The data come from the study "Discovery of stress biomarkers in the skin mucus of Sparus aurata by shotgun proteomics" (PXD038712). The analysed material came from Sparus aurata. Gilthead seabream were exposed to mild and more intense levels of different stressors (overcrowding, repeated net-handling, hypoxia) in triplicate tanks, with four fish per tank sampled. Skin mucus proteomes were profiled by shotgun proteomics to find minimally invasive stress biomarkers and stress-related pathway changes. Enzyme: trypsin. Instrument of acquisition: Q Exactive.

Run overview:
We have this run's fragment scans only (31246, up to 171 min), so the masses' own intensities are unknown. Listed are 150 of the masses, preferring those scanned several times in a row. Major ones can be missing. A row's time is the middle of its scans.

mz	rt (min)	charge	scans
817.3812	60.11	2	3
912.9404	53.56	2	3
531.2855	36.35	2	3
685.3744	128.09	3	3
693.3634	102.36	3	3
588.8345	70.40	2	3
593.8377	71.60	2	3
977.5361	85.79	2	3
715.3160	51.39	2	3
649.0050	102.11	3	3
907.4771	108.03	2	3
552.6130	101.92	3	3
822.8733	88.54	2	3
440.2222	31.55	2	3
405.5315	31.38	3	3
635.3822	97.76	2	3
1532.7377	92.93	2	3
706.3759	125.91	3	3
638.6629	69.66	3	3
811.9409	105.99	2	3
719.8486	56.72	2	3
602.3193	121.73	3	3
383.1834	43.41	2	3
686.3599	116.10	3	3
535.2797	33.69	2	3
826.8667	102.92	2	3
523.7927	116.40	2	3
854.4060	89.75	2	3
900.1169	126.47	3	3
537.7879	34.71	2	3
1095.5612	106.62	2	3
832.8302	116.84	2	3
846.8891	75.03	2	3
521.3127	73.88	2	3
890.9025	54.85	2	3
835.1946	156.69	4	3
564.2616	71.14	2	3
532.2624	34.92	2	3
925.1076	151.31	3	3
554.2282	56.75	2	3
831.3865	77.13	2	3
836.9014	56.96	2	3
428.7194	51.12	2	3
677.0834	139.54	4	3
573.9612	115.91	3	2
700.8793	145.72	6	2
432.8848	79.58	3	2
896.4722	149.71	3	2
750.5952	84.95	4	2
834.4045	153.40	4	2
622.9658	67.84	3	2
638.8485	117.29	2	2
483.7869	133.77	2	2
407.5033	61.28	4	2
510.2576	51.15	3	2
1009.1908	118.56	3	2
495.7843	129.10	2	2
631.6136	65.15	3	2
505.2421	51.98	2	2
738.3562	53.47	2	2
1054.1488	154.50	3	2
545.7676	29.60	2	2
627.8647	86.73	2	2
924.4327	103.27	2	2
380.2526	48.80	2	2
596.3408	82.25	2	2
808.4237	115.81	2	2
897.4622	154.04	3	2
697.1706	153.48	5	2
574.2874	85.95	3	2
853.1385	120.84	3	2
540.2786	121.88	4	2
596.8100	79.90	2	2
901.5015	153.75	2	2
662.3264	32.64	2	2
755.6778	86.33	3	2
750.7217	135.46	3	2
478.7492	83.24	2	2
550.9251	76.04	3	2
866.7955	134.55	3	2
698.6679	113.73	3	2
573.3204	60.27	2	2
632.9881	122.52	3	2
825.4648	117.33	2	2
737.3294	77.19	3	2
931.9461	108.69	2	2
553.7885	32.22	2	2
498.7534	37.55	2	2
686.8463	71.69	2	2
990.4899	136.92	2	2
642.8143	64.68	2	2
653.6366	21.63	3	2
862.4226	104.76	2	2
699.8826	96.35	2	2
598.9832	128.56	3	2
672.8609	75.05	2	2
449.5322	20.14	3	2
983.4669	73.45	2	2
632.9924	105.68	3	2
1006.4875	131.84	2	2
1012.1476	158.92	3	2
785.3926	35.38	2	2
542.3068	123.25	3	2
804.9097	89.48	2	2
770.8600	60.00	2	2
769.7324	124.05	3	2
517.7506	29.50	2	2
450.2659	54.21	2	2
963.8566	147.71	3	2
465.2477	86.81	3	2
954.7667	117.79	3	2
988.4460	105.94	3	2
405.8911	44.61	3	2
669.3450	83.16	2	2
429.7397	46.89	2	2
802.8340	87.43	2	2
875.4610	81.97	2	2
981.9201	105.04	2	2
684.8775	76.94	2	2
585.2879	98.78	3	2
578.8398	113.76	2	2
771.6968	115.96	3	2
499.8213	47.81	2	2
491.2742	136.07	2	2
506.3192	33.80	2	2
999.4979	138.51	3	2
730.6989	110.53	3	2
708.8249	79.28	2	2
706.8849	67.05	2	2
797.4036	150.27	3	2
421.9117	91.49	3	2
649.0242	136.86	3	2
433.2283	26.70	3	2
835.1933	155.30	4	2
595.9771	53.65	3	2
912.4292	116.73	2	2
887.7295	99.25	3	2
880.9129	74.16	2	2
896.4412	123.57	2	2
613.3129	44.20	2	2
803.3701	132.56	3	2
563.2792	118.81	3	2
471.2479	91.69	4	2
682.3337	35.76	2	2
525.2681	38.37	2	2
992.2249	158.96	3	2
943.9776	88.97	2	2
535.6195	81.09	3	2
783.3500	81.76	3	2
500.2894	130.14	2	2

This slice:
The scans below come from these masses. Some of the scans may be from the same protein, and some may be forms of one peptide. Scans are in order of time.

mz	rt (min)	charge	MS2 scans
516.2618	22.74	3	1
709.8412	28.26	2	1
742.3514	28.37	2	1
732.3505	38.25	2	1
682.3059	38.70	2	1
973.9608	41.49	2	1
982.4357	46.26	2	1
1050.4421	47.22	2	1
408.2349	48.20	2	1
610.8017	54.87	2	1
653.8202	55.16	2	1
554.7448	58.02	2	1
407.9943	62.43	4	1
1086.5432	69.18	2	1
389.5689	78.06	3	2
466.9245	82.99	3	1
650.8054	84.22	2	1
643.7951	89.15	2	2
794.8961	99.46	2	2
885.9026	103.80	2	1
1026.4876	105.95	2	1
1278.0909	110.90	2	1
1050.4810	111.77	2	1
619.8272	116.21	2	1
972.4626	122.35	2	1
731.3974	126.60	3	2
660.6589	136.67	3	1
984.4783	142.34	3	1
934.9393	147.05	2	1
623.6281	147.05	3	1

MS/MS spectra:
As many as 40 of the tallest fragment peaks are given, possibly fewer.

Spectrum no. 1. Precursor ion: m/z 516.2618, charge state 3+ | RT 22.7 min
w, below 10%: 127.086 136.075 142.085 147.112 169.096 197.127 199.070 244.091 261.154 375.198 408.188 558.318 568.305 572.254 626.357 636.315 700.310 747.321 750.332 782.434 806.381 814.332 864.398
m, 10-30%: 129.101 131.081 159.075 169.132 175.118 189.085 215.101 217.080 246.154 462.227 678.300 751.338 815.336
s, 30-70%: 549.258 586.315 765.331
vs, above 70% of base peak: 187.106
Assigned peaks: 131.081 is internal SA-28; 159.075 is internal SA; 169.096 is internal AP; 169.132 is internal PV-28; 175.118 is y1; 187.106 is internal VS; 189.085 is internal SE-28; 197.127 is internal PV; 199.070 is internal SE-18; 217.080 is internal SE; 246.154 is y2; 375.198 is y3; 462.227 is y4; 549.258 is y5; 558.318 is a6; 568.305 is b6-18; 586.315 is b6; 678.300 is y6; 747.321 is y7-18; 765.331 is y7; 782.434 is b8; 864.398 is y8
Peptide: KAEVSAPVSESSEAR (very high)
Protein: ADP-ribosylation factor GTPase-activating protein 2 (ARFGAP2, A0A671XEL3)

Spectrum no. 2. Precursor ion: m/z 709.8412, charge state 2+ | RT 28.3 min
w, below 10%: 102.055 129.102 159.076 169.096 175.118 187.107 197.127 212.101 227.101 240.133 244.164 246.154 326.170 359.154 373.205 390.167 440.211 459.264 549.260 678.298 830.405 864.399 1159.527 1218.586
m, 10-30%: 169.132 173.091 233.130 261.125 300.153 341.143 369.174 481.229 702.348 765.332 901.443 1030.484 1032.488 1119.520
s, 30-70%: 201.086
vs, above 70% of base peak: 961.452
Relative to scan 1, the neutral mass is about 128.10 Da lighter. The peaks in common include that scan's y1, y2, y5, y6, y7 and y8.
Assigned peaks: 102.055 is imm E; 159.076 is internal SA; 169.096 is internal AP; 169.132 is internal PV-28; 173.091 is a2; 175.118 is y1; 187.107 is internal VS; 197.127 is internal PV; 201.086 is b2; 246.154 is y2; 300.153 is b3; 369.174 is b4-18; 440.211 is b5-18; 481.229 is y9^2; 549.260 is y5; 678.298 is y6; 765.332 is y7; 864.399 is y8; 961.452 is y9; 1032.488 is y10; 1119.520 is y11; 1218.586 is y12
Peptide: AEVSAPVSESSEAR (very high)
Protein: ADP-ribosylation factor GTPase-activating protein 2 (ARFGAP2, A0A671XEL3)
Probable second peptide in the scan: M(ox)LEEAQGADVQGR/2 at m/z 710.33, with 261.125 is b2; 390.167 is b3; 459.264 is y4; 702.348 is y7; 830.405 is y8; 901.443 is y9; 1030.484 is y10; 1159.527 is y11

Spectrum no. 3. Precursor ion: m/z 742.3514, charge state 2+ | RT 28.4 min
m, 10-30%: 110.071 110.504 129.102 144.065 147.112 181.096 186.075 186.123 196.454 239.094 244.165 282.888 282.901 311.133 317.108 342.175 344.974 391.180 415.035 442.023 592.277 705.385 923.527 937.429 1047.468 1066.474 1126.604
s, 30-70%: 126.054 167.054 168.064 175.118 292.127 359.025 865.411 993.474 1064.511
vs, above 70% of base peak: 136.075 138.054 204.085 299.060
Assigned peaks: 136.075 is imm Y; 175.118 is y1; 292.127 is b3; 705.385 is y6; 865.411 is y7; 993.474 is y8; 1064.511 is y9
Peptide: GAYQAQC(cam)STQTLR (very high)
Protein: Poly [ADP-ribose] polymerase (LOC115590463, A0A671W4S0)

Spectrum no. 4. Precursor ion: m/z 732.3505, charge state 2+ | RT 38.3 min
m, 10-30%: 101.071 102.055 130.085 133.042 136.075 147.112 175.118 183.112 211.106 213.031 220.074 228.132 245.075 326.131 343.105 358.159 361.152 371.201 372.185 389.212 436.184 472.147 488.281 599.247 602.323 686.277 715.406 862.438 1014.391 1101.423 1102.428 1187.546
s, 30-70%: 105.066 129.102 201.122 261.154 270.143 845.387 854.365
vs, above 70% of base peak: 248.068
Assigned peaks: 101.071 is imm Q; 102.055 is a1; 129.102 is y1-18; 130.085 is y1-17; 147.112 is y1; 201.122 is a2; 211.106 is b2-18; 261.154 is y2; 326.131 is b3-18; 371.201 is y3-18; 372.185 is y3-17; 389.212 is y3; 488.281 is y4; 602.323 is y5; 715.406 is y6; 862.438 is y7
Peptide: EVDEQM(ox)LNVQNK with an M+1 precursor (high)
Protein: Tubulin beta chain (A0A671YHJ9)
Probable second peptide in the scan: SC(cam)LSC(cam)PASYC(cam)EK/2 at m/z 731.29, with 248.068 is b2; 361.152 is b3; 436.184 is y3; 599.247 is y4; 686.277 is y5; 854.365 is y7; 1014.391 is y8; 1101.423 is y9

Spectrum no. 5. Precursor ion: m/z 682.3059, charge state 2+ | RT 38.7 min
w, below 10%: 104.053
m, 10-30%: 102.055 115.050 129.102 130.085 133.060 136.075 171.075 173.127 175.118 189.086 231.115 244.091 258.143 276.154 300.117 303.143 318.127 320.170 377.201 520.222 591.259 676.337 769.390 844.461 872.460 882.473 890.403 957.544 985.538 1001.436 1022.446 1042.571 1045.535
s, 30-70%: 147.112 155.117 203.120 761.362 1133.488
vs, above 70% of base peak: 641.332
Assigned peaks: 102.055 is imm E; 104.053 is imm M; 129.102 is y1-18; 130.085 is y1-17; 147.112 is y1; 203.120 is a2; 231.115 is b2; 258.143 is y2-18; 276.154 is y2; 520.222 is y4; 591.259 is y5; 761.362 is y7; 890.403 is y8; 1001.436 is y9-17; 1133.488 is y10
Peptide: VMDQEGLADEEK (very high)
Protein: non-specific serine/threonine protein kinase (STK38, A0A671VT25)

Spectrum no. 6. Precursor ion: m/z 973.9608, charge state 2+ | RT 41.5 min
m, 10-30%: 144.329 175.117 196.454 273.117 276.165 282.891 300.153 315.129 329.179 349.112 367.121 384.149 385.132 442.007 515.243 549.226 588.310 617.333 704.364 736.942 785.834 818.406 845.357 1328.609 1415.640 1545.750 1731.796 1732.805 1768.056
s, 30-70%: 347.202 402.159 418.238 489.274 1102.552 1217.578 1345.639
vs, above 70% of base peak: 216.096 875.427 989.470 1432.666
Assigned peaks: 175.117 is y1; 216.096 is b2; 273.117 is b3; 276.165 is y2; 300.153 is internal GEL; 315.129 is internal QGE; 329.179 is internal LSQ; 347.202 is y3; 384.149 is b4-18; 385.132 is b4-17; 402.159 is b4; 418.238 is y4; 489.274 is y5; 515.243 is b5; 617.333 is y6; 704.364 is y7; 818.406 is y8; 845.357 is b8; 875.427 is y9; 989.470 is y10; 1102.552 is y11; 1217.578 is y12; 1328.609 is y13-17; 1345.639 is y13; 1415.640 is y14-17; 1432.666 is y14; 1545.750 is y15
Peptide: SQGELSQDLNGNSQAAATR (very high)
Protein: Signal transducer and activator of transcription (STAT3, A0A671XUB0)

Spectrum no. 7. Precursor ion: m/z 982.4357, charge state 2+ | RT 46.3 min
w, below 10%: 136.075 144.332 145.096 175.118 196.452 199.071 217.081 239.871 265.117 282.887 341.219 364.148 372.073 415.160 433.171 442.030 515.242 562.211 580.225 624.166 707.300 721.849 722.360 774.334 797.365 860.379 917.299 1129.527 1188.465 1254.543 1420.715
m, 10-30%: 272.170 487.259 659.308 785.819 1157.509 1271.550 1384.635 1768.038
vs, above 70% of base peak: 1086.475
Assigned peaks: 136.075 is imm Y; 175.118 is y1; 199.071 is internal SE-18; 217.081 is internal SE; 265.117 is a2; 272.170 is y2; 364.148 is b3; 433.171 is b4-18; 487.259 is y4; 562.211 is b5-18; 580.225 is b5; 659.308 is y6; 774.334 is y7; 860.379 is b8-18; 1086.475 is y10; 1157.509 is y11; 1271.550 is y12; 1384.635 is y13
Peptide: EYASELNAPSQDGDSQPR (very high)
Protein: RNA binding motif protein 25 (RBM25, A0A671YLF9)

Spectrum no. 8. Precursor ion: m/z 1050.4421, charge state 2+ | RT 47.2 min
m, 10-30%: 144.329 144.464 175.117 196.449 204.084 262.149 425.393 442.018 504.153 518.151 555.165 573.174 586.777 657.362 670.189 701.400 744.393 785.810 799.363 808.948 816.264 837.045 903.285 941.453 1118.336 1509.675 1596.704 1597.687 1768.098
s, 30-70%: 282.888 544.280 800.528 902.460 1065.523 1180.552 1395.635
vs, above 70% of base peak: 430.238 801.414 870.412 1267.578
Assigned peaks: 175.117 is y1; 262.149 is y2; 430.238 is y4; 504.153 is b5; 544.280 is y5; 573.174 is b6-18; 657.362 is y6; 744.393 is y7; 801.414 is y8; 816.264 is b8-17; 902.460 is y9; 903.285 is b9-17; 1065.523 is y10; 1180.552 is y11; 1267.578 is y12; 1395.635 is y13; 1509.675 is y14; 1596.704 is y15
Peptide: GSEDDSNQSDYTGSINPASR (very high)
Protein: Double PHD fingers 2 (dpf2, A0A671YJH9)

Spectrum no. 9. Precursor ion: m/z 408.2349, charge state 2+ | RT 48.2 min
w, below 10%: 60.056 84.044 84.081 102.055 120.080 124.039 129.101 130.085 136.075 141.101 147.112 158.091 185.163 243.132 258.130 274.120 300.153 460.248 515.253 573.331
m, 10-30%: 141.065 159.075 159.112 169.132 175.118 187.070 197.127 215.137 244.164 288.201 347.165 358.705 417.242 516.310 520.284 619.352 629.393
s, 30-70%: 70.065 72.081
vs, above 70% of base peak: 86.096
Assigned peaks: 72.081 is imm V; 84.044 is imm E-18; 86.096 is imm L/I; 102.055 is imm E; 158.091 is y1-17; 159.075 is a2; 175.118 is y1; 187.070 is b2; 215.137 is internal EL-28; 243.132 is internal EL; 288.201 is y2; 300.153 is b3; 417.242 is y3; 516.310 is y4; 629.393 is y5
Peptide: GELVELR (very high)
Protein: Uncharacterized protein (LOC115573999, A0A671WVG5)

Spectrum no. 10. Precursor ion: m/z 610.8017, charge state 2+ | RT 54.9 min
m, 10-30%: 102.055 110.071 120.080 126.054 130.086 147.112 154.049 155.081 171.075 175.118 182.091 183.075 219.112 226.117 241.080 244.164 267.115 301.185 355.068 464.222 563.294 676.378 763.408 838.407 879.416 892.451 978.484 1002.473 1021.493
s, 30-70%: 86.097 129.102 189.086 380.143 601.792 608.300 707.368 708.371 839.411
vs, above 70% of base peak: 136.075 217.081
Assigned peaks: 86.097 is imm L/I; 102.055 is imm E; 175.118 is y1; 182.091 is b2-18; 183.075 is b2-17; 464.222 is y4; 563.294 is y5; 601.792 is parent-18^2; 676.378 is y6; 763.408 is y7; 892.451 is y8; 1021.493 is y9
Peptide: QAEESIVASMR (very high)
Protein: ADP-ribosylation factor GTPase-activating protein 2 (ARFGAP2, A0A671XEL3)
Probable second peptide in the scan: SEYMVGSYGPK/2 at m/z 609.28, with 147.112 is y1; 217.081 is b2; 244.164 is y2; 301.185 is y3; 380.143 is b3; 608.300 is y6; 707.368 is y7; 838.407 is y8

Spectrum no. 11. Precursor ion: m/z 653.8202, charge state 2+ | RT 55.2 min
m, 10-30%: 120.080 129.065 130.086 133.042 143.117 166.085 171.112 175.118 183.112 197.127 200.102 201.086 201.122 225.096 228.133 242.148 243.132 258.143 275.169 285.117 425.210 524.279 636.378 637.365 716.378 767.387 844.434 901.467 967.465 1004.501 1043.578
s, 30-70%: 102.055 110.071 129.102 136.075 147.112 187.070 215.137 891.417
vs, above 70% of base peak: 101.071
Assigned peaks: 101.071 is imm Q; 129.102 is y1-18; 130.086 is y1-17; 133.042 is imm C(cam); 147.112 is y1; 258.143 is y2-17; 275.169 is y2; 285.117 is b3-18; 891.417 is y7; 1004.501 is y8
Peptide: SSQIC(cam)DDLIQK (high)
Protein: Kinase (itpka, A0A671YP25)

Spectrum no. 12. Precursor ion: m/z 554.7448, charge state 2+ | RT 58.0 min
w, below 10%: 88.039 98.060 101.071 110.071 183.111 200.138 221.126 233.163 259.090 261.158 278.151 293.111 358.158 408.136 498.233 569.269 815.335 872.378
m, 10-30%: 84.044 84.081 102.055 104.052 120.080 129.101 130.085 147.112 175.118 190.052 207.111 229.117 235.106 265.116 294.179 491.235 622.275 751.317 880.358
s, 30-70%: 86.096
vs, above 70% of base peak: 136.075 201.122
Assigned peaks: 84.044 is imm E-18; 86.096 is imm L/I; 88.039 is a1; 102.055 is imm E; 104.052 is imm M; 175.118 is y1; 201.122 is a2; 229.117 is b2; 259.090 is internal EE; 358.158 is b3; 491.235 is y5; 622.275 is y6; 751.317 is y7; 880.358 is y8
Peptide: DIEEMGGMAR (high)
Protein: Methylmalonyl-CoA mutase, mitochondrial (MMUT, A0A671UGK9)
Probable second peptide in the scan: YEDMAGYMK/2 at m/z 554.23, with 147.112 is y1; 278.151 is y2; 293.111 is b2; 408.136 is b3; 498.233 is y4; 569.269 is y5; 815.335 is y7

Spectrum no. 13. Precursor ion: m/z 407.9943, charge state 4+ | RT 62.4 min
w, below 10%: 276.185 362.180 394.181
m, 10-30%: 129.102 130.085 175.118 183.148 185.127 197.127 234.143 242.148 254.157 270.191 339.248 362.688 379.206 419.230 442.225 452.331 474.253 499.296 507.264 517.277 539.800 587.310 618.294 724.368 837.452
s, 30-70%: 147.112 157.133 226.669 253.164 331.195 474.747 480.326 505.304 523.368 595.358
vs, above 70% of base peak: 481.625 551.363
Assigned peaks: 129.102 is y1-18; 130.085 is y1-17; 147.112 is y1; 157.133 is internal IA-28; 175.118 is b3-18^2; 185.127 is internal IA; 234.143 is y2; 242.148 is internal IQ; 253.164 is b2-17; 254.157 is internal RP; 270.191 is b2; 276.185 is b5^2; 331.195 is y3; 339.248 is a3; 362.688 is y6^2; 379.206 is internal QLH; 394.181 is internal HQQ; 419.230 is y7^2; 442.225 is y4-17; 452.331 is a4; 474.253 is y8-18^2; 474.747 is y8-17^2; 480.326 is b4; 507.264 is internal QLHQ; 523.368 is a5; 539.800 is y9^2; 551.363 is b5; 587.310 is y5; 724.368 is y6; 837.452 is y7
Peptide: LRPIAIQLHQQPSK (very high)
Protein: Uncharacterized protein (LOC115573999, A0A671WVG5)

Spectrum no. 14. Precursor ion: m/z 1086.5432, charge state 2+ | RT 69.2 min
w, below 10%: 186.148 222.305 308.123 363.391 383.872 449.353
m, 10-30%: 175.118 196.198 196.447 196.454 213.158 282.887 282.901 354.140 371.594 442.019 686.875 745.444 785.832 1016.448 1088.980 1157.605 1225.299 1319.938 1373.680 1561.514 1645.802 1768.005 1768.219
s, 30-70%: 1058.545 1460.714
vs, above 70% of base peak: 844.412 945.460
Assigned peaks: 175.118 is y1; 213.158 is b2; 844.412 is y7; 945.460 is y8; 1058.545 is y9; 1157.605 is y10; 1373.680 is y12; 1460.714 is y13; 1645.802 is y15
Peptide: IVEGQGQSSEVITPSEELNR (high)
Protein: plus-end-directed kinesin ATPase (KIF1B, A0A671V1I5)

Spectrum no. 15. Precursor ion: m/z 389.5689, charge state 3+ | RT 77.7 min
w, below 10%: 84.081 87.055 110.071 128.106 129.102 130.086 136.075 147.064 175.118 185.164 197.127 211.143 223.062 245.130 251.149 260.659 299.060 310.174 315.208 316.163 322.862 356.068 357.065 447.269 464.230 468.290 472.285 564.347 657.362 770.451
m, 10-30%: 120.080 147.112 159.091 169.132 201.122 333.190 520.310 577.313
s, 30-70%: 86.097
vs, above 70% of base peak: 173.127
Assigned peaks: 84.081 is imm K-17; 86.097 is imm L/I; 110.071 is imm H; 129.102 is y1-18; 130.086 is y1-17; 136.075 is imm Y; 147.112 is y1; 169.132 is internal PV-28; 173.127 is a2; 197.127 is internal PV; 201.122 is b2; 211.143 is internal LP; 251.149 is internal IH; 260.659 is y4^2; 310.174 is y2; 322.862 is y8^3; 447.269 is internal PVIH; 520.310 is y4; 657.362 is y5; 770.451 is y6
Peptide: SLPVIHPLYK (very high)
Protein: Uncharacterized protein (LOC115573999, A0A671WVG5)

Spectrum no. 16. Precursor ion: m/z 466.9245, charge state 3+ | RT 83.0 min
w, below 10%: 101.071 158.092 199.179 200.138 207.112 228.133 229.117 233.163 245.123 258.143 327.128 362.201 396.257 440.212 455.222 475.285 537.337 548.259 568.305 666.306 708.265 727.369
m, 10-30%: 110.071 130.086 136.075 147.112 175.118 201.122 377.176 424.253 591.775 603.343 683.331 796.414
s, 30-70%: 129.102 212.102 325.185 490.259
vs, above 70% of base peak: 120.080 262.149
Assigned peaks: 158.092 is y1-17; 175.118 is y1; 201.122 is a2; 229.117 is b2; 245.123 is y2-17; 262.149 is y2; 327.128 is internal PDN; 377.176 is y3; 440.212 is internal PDNL; 455.222 is internal KPDN; 490.259 is y4; 603.343 is y5; 666.306 is b6-17; 683.331 is b6; 796.414 is b7
Peptide: DIKPDNLLLDSR (very high)
Protein: non-specific serine/threonine protein kinase (STK38, A0A671VT25)
Probable second peptide in the scan: PNIVLFSGSSHHDLSQK/4 at m/z 467.24, with 147.112 is y1; 212.102 is b2; 325.185 is b3; 362.201 is y3; 424.253 is b4; 475.285 is y4; 537.337 is b5; 727.369 is y6

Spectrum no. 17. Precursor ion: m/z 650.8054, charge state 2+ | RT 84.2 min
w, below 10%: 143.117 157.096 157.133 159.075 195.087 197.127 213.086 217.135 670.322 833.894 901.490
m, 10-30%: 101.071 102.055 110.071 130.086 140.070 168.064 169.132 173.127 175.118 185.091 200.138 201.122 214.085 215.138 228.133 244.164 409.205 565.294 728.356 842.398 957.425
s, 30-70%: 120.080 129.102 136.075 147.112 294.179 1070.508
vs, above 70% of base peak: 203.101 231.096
Assigned peaks: 102.055 is imm E; 120.080 is imm F; 129.102 is y1-18; 130.086 is y1-17; 136.075 is imm Y; 147.112 is y1; 157.096 is internal GV; 203.101 is a2; 213.086 is b2-18; 231.096 is b2; 294.179 is y2; 409.205 is y3; 565.294 is y5; 728.356 is y6; 842.398 is y7; 957.425 is y8; 1070.508 is y9
Peptide: TELDNYGVDFK (very high)
Protein: Uncharacterized protein (LOC115573999, A0A671WVG5)

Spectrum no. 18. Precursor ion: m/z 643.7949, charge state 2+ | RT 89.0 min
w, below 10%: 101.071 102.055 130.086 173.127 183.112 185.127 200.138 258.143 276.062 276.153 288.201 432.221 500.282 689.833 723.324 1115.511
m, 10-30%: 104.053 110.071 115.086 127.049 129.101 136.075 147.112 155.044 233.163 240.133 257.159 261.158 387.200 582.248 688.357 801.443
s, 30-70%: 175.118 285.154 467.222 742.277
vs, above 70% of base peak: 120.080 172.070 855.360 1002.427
Assigned peaks: 102.055 is imm E; 120.080 is imm F; 136.075 is imm Y; 155.044 is b2-17; 172.070 is b2; 175.118 is y1; 233.163 is internal IF-28; 257.159 is a3; 261.158 is internal IF; 276.062 is internal C(cam)D; 285.154 is b3; 432.221 is b4; 467.222 is y3; 582.248 is y4; 742.277 is y5; 855.360 is y6; 1002.427 is y7; 1115.511 is y8
Peptide: GNIFLC(cam)DYER (very high)
Protein: Uncharacterized protein (LOC115573999, A0A671WVG5)

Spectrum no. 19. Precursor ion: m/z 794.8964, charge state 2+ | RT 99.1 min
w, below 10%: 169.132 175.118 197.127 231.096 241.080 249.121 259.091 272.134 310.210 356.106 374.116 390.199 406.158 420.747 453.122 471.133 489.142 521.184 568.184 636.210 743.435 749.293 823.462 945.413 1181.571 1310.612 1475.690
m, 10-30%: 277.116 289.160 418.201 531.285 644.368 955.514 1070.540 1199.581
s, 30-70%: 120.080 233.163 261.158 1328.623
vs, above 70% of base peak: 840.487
Assigned peaks: 120.080 is imm F; 169.132 is internal PV-28; 175.118 is y1; 197.127 is internal PV; 231.096 is internal EE-28; 233.163 is a2; 241.080 is internal EE-18; 249.121 is internal FE-28; 259.091 is internal EE; 261.158 is b2; 272.134 is y2-17; 277.116 is internal FE; 289.160 is y2; 310.210 is internal PVL; 356.106 is internal EED-18; 374.116 is internal EED; 390.199 is b3; 406.158 is internal FEE; 418.201 is y3; 420.747 is y7^2; 489.142 is internal EEDD; 521.184 is internal FEED; 531.285 is y4; 644.368 is y5; 743.435 is y6; 749.293 is b6; 823.462 is y7-17; 840.487 is y7; 945.413 is b8; 955.514 is y8; 1070.540 is y9; 1181.571 is y10-18; 1199.581 is y10; 1310.612 is y11-18; 1328.623 is y11; 1475.690 is y12
Peptide: IFEEDDPVLIENR (very high)
Protein: Uncharacterized protein (LOC115573999, A0A671WVG5)

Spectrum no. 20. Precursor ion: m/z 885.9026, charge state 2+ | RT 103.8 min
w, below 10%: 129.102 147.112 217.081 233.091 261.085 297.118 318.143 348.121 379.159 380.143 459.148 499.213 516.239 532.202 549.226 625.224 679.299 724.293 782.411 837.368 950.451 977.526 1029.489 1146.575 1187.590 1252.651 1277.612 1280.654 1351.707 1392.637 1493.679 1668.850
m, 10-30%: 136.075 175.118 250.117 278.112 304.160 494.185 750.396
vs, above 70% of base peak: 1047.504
Assigned peaks: 136.075 is imm Y; 175.118 is y1; 217.081 is internal TD; 250.117 is a2; 261.085 is b2-17; 278.112 is b2; 304.160 is y2; 348.121 is internal TDM; 379.159 is b3; 380.143 is internal YTD; 494.185 is b4; 499.213 is y4-17; 516.239 is y4; 625.224 is b5; 679.299 is y5; 724.293 is b6; 837.368 is y7; 950.451 is y8; 1029.489 is y9-18; 1047.504 is y9; 1146.575 is y10; 1277.612 is y11; 1392.637 is y12; 1493.679 is y13
Peptide: NYTDMVPLGTYPDER (very high)
Protein: Uncharacterized protein (LOC115573999, A0A671WVG5)

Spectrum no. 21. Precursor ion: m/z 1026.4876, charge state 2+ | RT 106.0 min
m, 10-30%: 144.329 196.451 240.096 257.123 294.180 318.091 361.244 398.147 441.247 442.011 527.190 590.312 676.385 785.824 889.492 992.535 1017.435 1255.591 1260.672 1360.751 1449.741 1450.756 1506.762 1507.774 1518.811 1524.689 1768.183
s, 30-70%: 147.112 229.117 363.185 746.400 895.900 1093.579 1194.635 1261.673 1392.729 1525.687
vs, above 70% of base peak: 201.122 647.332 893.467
Assigned peaks: 147.112 is y1; 201.122 is a2; 229.117 is b2; 318.091 is internal DDS; 363.185 is y3; 590.312 is y5; 647.332 is y6; 746.400 is y7; 893.467 is y8; 992.535 is y9; 1093.579 is y10; 1194.635 is y11; 1392.729 is y13; 1449.741 is y14; 1450.756 is y14+i; 1506.762 is y15; 1507.774 is y15+i
Peptide: DIDDSGGPTTTVFVGNISEK (very high)
Protein: RNA binding motif protein 25 (RBM25, A0A671YLF9)

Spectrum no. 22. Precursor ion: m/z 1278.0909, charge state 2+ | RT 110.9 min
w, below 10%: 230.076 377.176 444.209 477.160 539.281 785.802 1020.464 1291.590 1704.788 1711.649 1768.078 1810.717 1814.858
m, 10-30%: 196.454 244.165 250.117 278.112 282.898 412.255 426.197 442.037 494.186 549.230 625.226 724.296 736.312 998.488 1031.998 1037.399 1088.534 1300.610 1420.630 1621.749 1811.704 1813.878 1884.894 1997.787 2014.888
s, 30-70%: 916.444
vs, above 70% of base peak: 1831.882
Against scan 20, the neutral mass is about 784.38 Da heavier. Recurring here: that scan's b2, b4, b5 and b6. Moved by the same mass: that scan's y2 to 1088.534 (y9 here), y4 to 1300.610 (y11 here), y7 to 1621.749 (y14 here), y9 to 1831.882 (y16 here).
Assigned peaks: 244.165 is y2; 250.117 is a2; 278.112 is b2; 412.255 is y4; 477.160 is b4-17; 494.186 is b4; 625.226 is b5; 724.296 is b6; 916.444 is y16^2; 1088.534 is y9; 1300.610 is y11; 1621.749 is y14; 1813.878 is y16-18; 1814.858 is y16-17; 1831.882 is y16; 2014.888 is b17
Peptide: NYTDMVPLGTYPDERFDEPAPK (high)
Protein: Uncharacterized protein (LOC115573999, A0A671WVG5)

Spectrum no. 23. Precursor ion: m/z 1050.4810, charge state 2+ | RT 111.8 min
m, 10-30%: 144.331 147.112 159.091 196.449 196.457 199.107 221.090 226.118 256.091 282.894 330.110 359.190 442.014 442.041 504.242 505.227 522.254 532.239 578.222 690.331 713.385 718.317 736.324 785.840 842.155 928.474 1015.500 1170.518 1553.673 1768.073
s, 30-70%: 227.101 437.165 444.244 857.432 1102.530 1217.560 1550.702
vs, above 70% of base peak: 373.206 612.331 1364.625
Assigned peaks: 147.112 is y1; 159.091 is imm W; 199.107 is internal TP; 221.090 is b2; 227.101 is internal PE; 373.206 is y3; 437.165 is b4; 444.244 is y4; 532.239 is b5-18; 612.331 is y6; 713.385 is y7; 718.317 is b6-18; 736.324 is b6; 857.432 is y9; 928.474 is y10; 1015.500 is y11; 1102.530 is y12; 1217.560 is y13; 1364.625 is y14; 1550.702 is y15
Peptide: YGTDLWFDSSAGSTPAAPEK (very high)
Protein: ADP-ribosylation factor GTPase-activating protein 2 (ARFGAP2, A0A671XEL3)

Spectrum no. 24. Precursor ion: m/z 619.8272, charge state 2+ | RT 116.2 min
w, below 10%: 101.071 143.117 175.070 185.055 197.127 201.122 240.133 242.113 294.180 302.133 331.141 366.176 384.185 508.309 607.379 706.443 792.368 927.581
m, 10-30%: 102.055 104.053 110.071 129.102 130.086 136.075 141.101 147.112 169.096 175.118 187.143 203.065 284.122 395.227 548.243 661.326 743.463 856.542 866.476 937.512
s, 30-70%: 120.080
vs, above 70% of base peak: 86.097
Assigned peaks: 86.097 is imm L/I; 120.080 is imm F; 129.102 is y1-18; 130.086 is y1-17; 147.112 is y1; 175.070 is a2; 185.055 is b2-18; 203.065 is b2; 284.122 is b3-18; 294.180 is y2; 302.133 is b3; 331.141 is internal VAC(cam); 395.227 is y3; 508.309 is y4; 607.379 is y5; 706.443 is y6; 866.476 is y7; 937.512 is y8
Peptide: DSVAC(cam)VVLTFK (very high)
Protein: Glucose-6-phosphate 1-dehydrogenase (G6PD, A0A671W2T6)

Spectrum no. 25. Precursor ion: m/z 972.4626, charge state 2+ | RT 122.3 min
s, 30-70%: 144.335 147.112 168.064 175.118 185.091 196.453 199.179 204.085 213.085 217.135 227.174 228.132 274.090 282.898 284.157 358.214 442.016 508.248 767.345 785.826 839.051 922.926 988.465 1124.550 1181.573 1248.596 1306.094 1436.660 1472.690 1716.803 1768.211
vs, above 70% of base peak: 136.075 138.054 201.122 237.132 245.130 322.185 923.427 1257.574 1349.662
Assigned peaks: 147.112 is y1; 228.132 is internal AGV; 237.132 is b2; 508.248 is b5; 767.345 is b8; 922.926 is y18^2; 923.427 is b10; 1248.596 is y12; 1436.660 is y14
Peptide: VHGDVGMAGVAIDTVEDMK (high)
Protein: Methylmalonyl-CoA mutase, mitochondrial (MMUT, A0A671UGK9)

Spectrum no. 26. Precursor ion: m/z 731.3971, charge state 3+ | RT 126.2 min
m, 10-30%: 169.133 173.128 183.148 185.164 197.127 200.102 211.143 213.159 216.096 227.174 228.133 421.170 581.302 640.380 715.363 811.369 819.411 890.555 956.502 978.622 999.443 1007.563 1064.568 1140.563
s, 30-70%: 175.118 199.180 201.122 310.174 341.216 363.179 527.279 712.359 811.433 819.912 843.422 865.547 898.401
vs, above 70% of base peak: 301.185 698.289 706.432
Assigned peaks: 175.118 is y1; 211.143 is b2-17; 341.216 is internal ILN; 363.179 is y3; 698.289 is y6; 811.369 is y7; 865.547 is b9; 898.401 is y8; 978.622 is b10; 999.443 is y9
Peptide: KVIVGPTGILNTTSLGYDGMR (high)
Protein: Uncharacterized protein (LOC115573999, A0A671WVG5)

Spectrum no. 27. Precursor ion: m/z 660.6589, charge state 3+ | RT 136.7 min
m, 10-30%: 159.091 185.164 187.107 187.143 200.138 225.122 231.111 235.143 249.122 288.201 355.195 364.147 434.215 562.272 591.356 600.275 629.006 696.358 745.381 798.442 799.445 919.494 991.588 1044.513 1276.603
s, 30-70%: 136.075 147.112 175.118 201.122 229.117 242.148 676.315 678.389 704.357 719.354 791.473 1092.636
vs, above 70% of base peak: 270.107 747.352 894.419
Assigned peaks: 175.118 is y1; 225.122 is b2-17; 242.148 is b2; 270.107 is internal PGD; 364.147 is internal FTD; 434.215 is y3; 562.272 is y4; 676.315 is y5; 704.357 is b6; 747.352 is y6; 894.419 is y7; 1276.603 is y11
Peptide: LQFTDVPGDIFANQC(cam)VR (very high)
Protein: Glucose-6-phosphate 1-dehydrogenase (G6PD, A0A671W2T6)

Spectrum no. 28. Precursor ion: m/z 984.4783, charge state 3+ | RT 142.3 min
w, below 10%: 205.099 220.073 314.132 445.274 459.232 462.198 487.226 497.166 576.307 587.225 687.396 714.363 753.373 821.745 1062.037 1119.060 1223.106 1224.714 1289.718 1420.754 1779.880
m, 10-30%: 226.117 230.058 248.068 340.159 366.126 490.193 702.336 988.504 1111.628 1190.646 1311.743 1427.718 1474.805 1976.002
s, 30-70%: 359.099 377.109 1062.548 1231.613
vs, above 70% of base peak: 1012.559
Assigned peaks: 220.073 is a2; 226.117 is internal PQ; 230.058 is b2-18; 248.068 is b2; 340.159 is internal PQN; 359.099 is b3-18; 377.109 is b3; 462.198 is a4; 487.226 is internal PQNF; 490.193 is b4; 576.307 is y6; 988.504 is y18^2; 1062.037 is y19^2; 1062.548 is y10; 1119.060 is y20^2; 1190.646 is y11; 1223.106 is y22-17^2; 1231.613 is y22^2; 1289.718 is y12; 1420.754 is y13; 1779.880 is y16; 1976.002 is y18
Peptide: C(cam)SELPQNFPVTEEMVKPFLEGGSSLR (high)
Protein: Uncharacterized protein (LOC115573999, A0A671WVG5)

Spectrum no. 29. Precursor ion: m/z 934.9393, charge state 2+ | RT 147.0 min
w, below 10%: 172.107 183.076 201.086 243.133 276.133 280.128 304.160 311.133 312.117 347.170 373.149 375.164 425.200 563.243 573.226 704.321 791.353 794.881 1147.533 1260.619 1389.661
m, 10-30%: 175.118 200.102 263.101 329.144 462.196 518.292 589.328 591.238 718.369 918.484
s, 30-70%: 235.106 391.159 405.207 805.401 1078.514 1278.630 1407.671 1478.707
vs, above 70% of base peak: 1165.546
Assigned peaks: 172.107 is internal QA-28; 175.118 is y1; 183.076 is internal AE-18; 200.102 is internal QA; 201.086 is internal AE; 235.106 is a2; 243.133 is internal EL; 263.101 is b2; 276.133 is internal FQ; 304.160 is y2; 311.133 is internal QAE-18; 329.144 is internal QAE; 347.170 is internal FQA; 373.149 is b3-18; 391.159 is b3; 405.207 is y3; 462.196 is b4; 518.292 is y4; 563.243 is a5; 573.226 is b5-18; 589.328 is y5; 591.238 is b5; 704.321 is b6; 718.369 is y6; 791.353 is b7; 794.881 is y14-18^2; 805.401 is y7; 918.484 is y8; 1078.514 is y9; 1147.533 is y10-18; 1165.546 is y10; 1260.619 is y11-18; 1278.630 is y11; 1389.661 is y12-18; 1407.671 is y12; 1478.707 is y13
Peptide: DFQAELSC(cam)LSEAITER (very high)
Protein: Uncharacterized protein (LOC115573999, A0A671WVG5)

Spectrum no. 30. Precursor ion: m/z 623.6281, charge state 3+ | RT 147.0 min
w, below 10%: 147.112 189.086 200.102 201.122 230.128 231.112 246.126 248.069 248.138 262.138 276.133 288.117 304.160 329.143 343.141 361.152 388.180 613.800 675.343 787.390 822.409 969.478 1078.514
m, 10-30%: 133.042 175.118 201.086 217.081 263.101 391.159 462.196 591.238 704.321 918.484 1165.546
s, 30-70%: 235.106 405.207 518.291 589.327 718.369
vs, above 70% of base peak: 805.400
Same neutral mass as scan 29, at another charge and at about the same time. The peaks in common include that scan's y3, y4, y5, y6, y7, y8, y9 and y10.
Assigned peaks: 133.042 is imm C(cam); 175.118 is y1; 189.086 is internal SE-28; 200.102 is internal QA; 201.086 is internal AE; 201.122 is internal LS; 217.081 is internal SE; 235.106 is a2; 248.069 is internal SC(cam); 248.138 is internal FQ-28; 263.101 is b2; 276.133 is internal FQ; 288.117 is internal SEA; 304.160 is y2; 329.143 is internal QAE; 343.141 is internal LSC(cam)-18; 361.152 is internal LSC(cam); 388.180 is y3-17; 391.159 is b3; 405.207 is y3; 462.196 is b4; 518.291 is y4; 589.327 is y5; 591.238 is b5; 704.321 is b6; 718.369 is y6; 787.390 is y7-18; 805.400 is y7; 918.484 is y8; 1078.514 is y9; 1165.546 is y10
Peptide: DFQAELSC(cam)LSEAITER (very high)
Protein: Uncharacterized protein (LOC115573999, A0A671WVG5)

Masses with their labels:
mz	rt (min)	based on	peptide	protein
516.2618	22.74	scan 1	KAEVSAPVSESSEAR	ARFGAP2
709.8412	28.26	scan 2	AEVSAPVSESSEAR	ARFGAP2
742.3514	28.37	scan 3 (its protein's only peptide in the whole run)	GAYQAQC(cam)STQTLR	Poly [ADP-ribose] polymerase (A0A671W4S0) (rests on one peptide)
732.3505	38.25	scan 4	EVDEQM(ox)LNVQNK with an M+1 precursor	Tubulin beta chain (A0A671YHJ9)
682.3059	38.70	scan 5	VMDQEGLADEEK	STK38
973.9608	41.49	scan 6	SQGELSQDLNGNSQAAATR	STAT3
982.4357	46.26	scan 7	EYASELNAPSQDGDSQPR	RBM25
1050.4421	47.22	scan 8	GSEDDSNQSDYTGSINPASR	dpf2
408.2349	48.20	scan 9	GELVELR	Uncharacterized protein (A0A671WVG5)
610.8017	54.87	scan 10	QAEESIVASMR	ARFGAP2
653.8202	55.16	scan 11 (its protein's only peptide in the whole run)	SSQIC(cam)DDLIQK	itpka (rests on one peptide)
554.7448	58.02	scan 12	DIEEMGGMAR	MMUT
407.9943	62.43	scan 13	LRPIAIQLHQQPSK	Uncharacterized protein (A0A671WVG5)
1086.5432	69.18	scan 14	IVEGQGQSSEVITPSEELNR	KIF1B
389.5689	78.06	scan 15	SLPVIHPLYK	Uncharacterized protein (A0A671WVG5)
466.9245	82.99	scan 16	DIKPDNLLLDSR	STK38
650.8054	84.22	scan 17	TELDNYGVDFK	Uncharacterized protein (A0A671WVG5)
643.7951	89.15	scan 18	GNIFLC(cam)DYER	Uncharacterized protein (A0A671WVG5)
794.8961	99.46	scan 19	IFEEDDPVLIENR	Uncharacterized protein (A0A671WVG5)
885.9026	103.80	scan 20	NYTDMVPLGTYPDER	Uncharacterized protein (A0A671WVG5)
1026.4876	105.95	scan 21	DIDDSGGPTTTVFVGNISEK	RBM25
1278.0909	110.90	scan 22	NYTDMVPLGTYPDERFDEPAPK	Uncharacterized protein (A0A671WVG5)
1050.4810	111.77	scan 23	YGTDLWFDSSAGSTPAAPEK	ARFGAP2
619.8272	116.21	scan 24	DSVAC(cam)VVLTFK	G6PD
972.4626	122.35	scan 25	VHGDVGMAGVAIDTVEDMK	MMUT
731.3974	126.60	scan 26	KVIVGPTGILNTTSLGYDGMR	Uncharacterized protein (A0A671WVG5)
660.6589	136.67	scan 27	LQFTDVPGDIFANQC(cam)VR	G6PD
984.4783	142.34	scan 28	C(cam)SELPQNFPVTEEMVKPFLEGGSSLR	Uncharacterized protein (A0A671WVG5)
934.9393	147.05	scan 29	DFQAELSC(cam)LSEAITER	Uncharacterized protein (A0A671WVG5)
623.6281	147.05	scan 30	DFQAELSC(cam)LSEAITER	Uncharacterized protein (A0A671WVG5)

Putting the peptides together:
- Scans 1, 2, 10 and 23: 4 peptides of ADP-ribosylation factor GTPase-activating protein 2 (ARFGAP2, A0A671XEL3). These scans cover residues 129-148, 287-297 and 436-450 of its 548 residues.
- Scans 5 and 16: 2 peptides of non-specific serine/threonine protein kinase (STK38, A0A671VT25). These scans cover residues 51-62 and 212-223 of its 470 residues.
- Scans 7 and 21: 2 peptides of RNA binding motif protein 25 (RBM25, A0A671YLF9). These scans cover residues 69-88 and 213-230 of its 762 residues.
- Scans 9, 13, 15, 17, 18, 19, 20, 22, 26, 28, 29 and 30: 11 peptides of Uncharacterized protein (LOC115573999, A0A671WVG5). These scans cover residues 92-102, 164-170, 177-189, 276-301, 307-316, 347-360, 412-421, 439-459, 632-653 and 658-673 of its 695 residues.
- Scans 12 and 25: 2 peptides of Methylmalonyl-CoA mutase, mitochondrial (MMUT, A0A671UGK9). These scans cover residues 157-175 and 452-461 of its 754 residues.
- Scans 24 and 27: 2 peptides of Glucose-6-phosphate 1-dehydrogenase (G6PD, A0A671W2T6). These scans cover residues 255-265 and 398-414 of its 542 residues.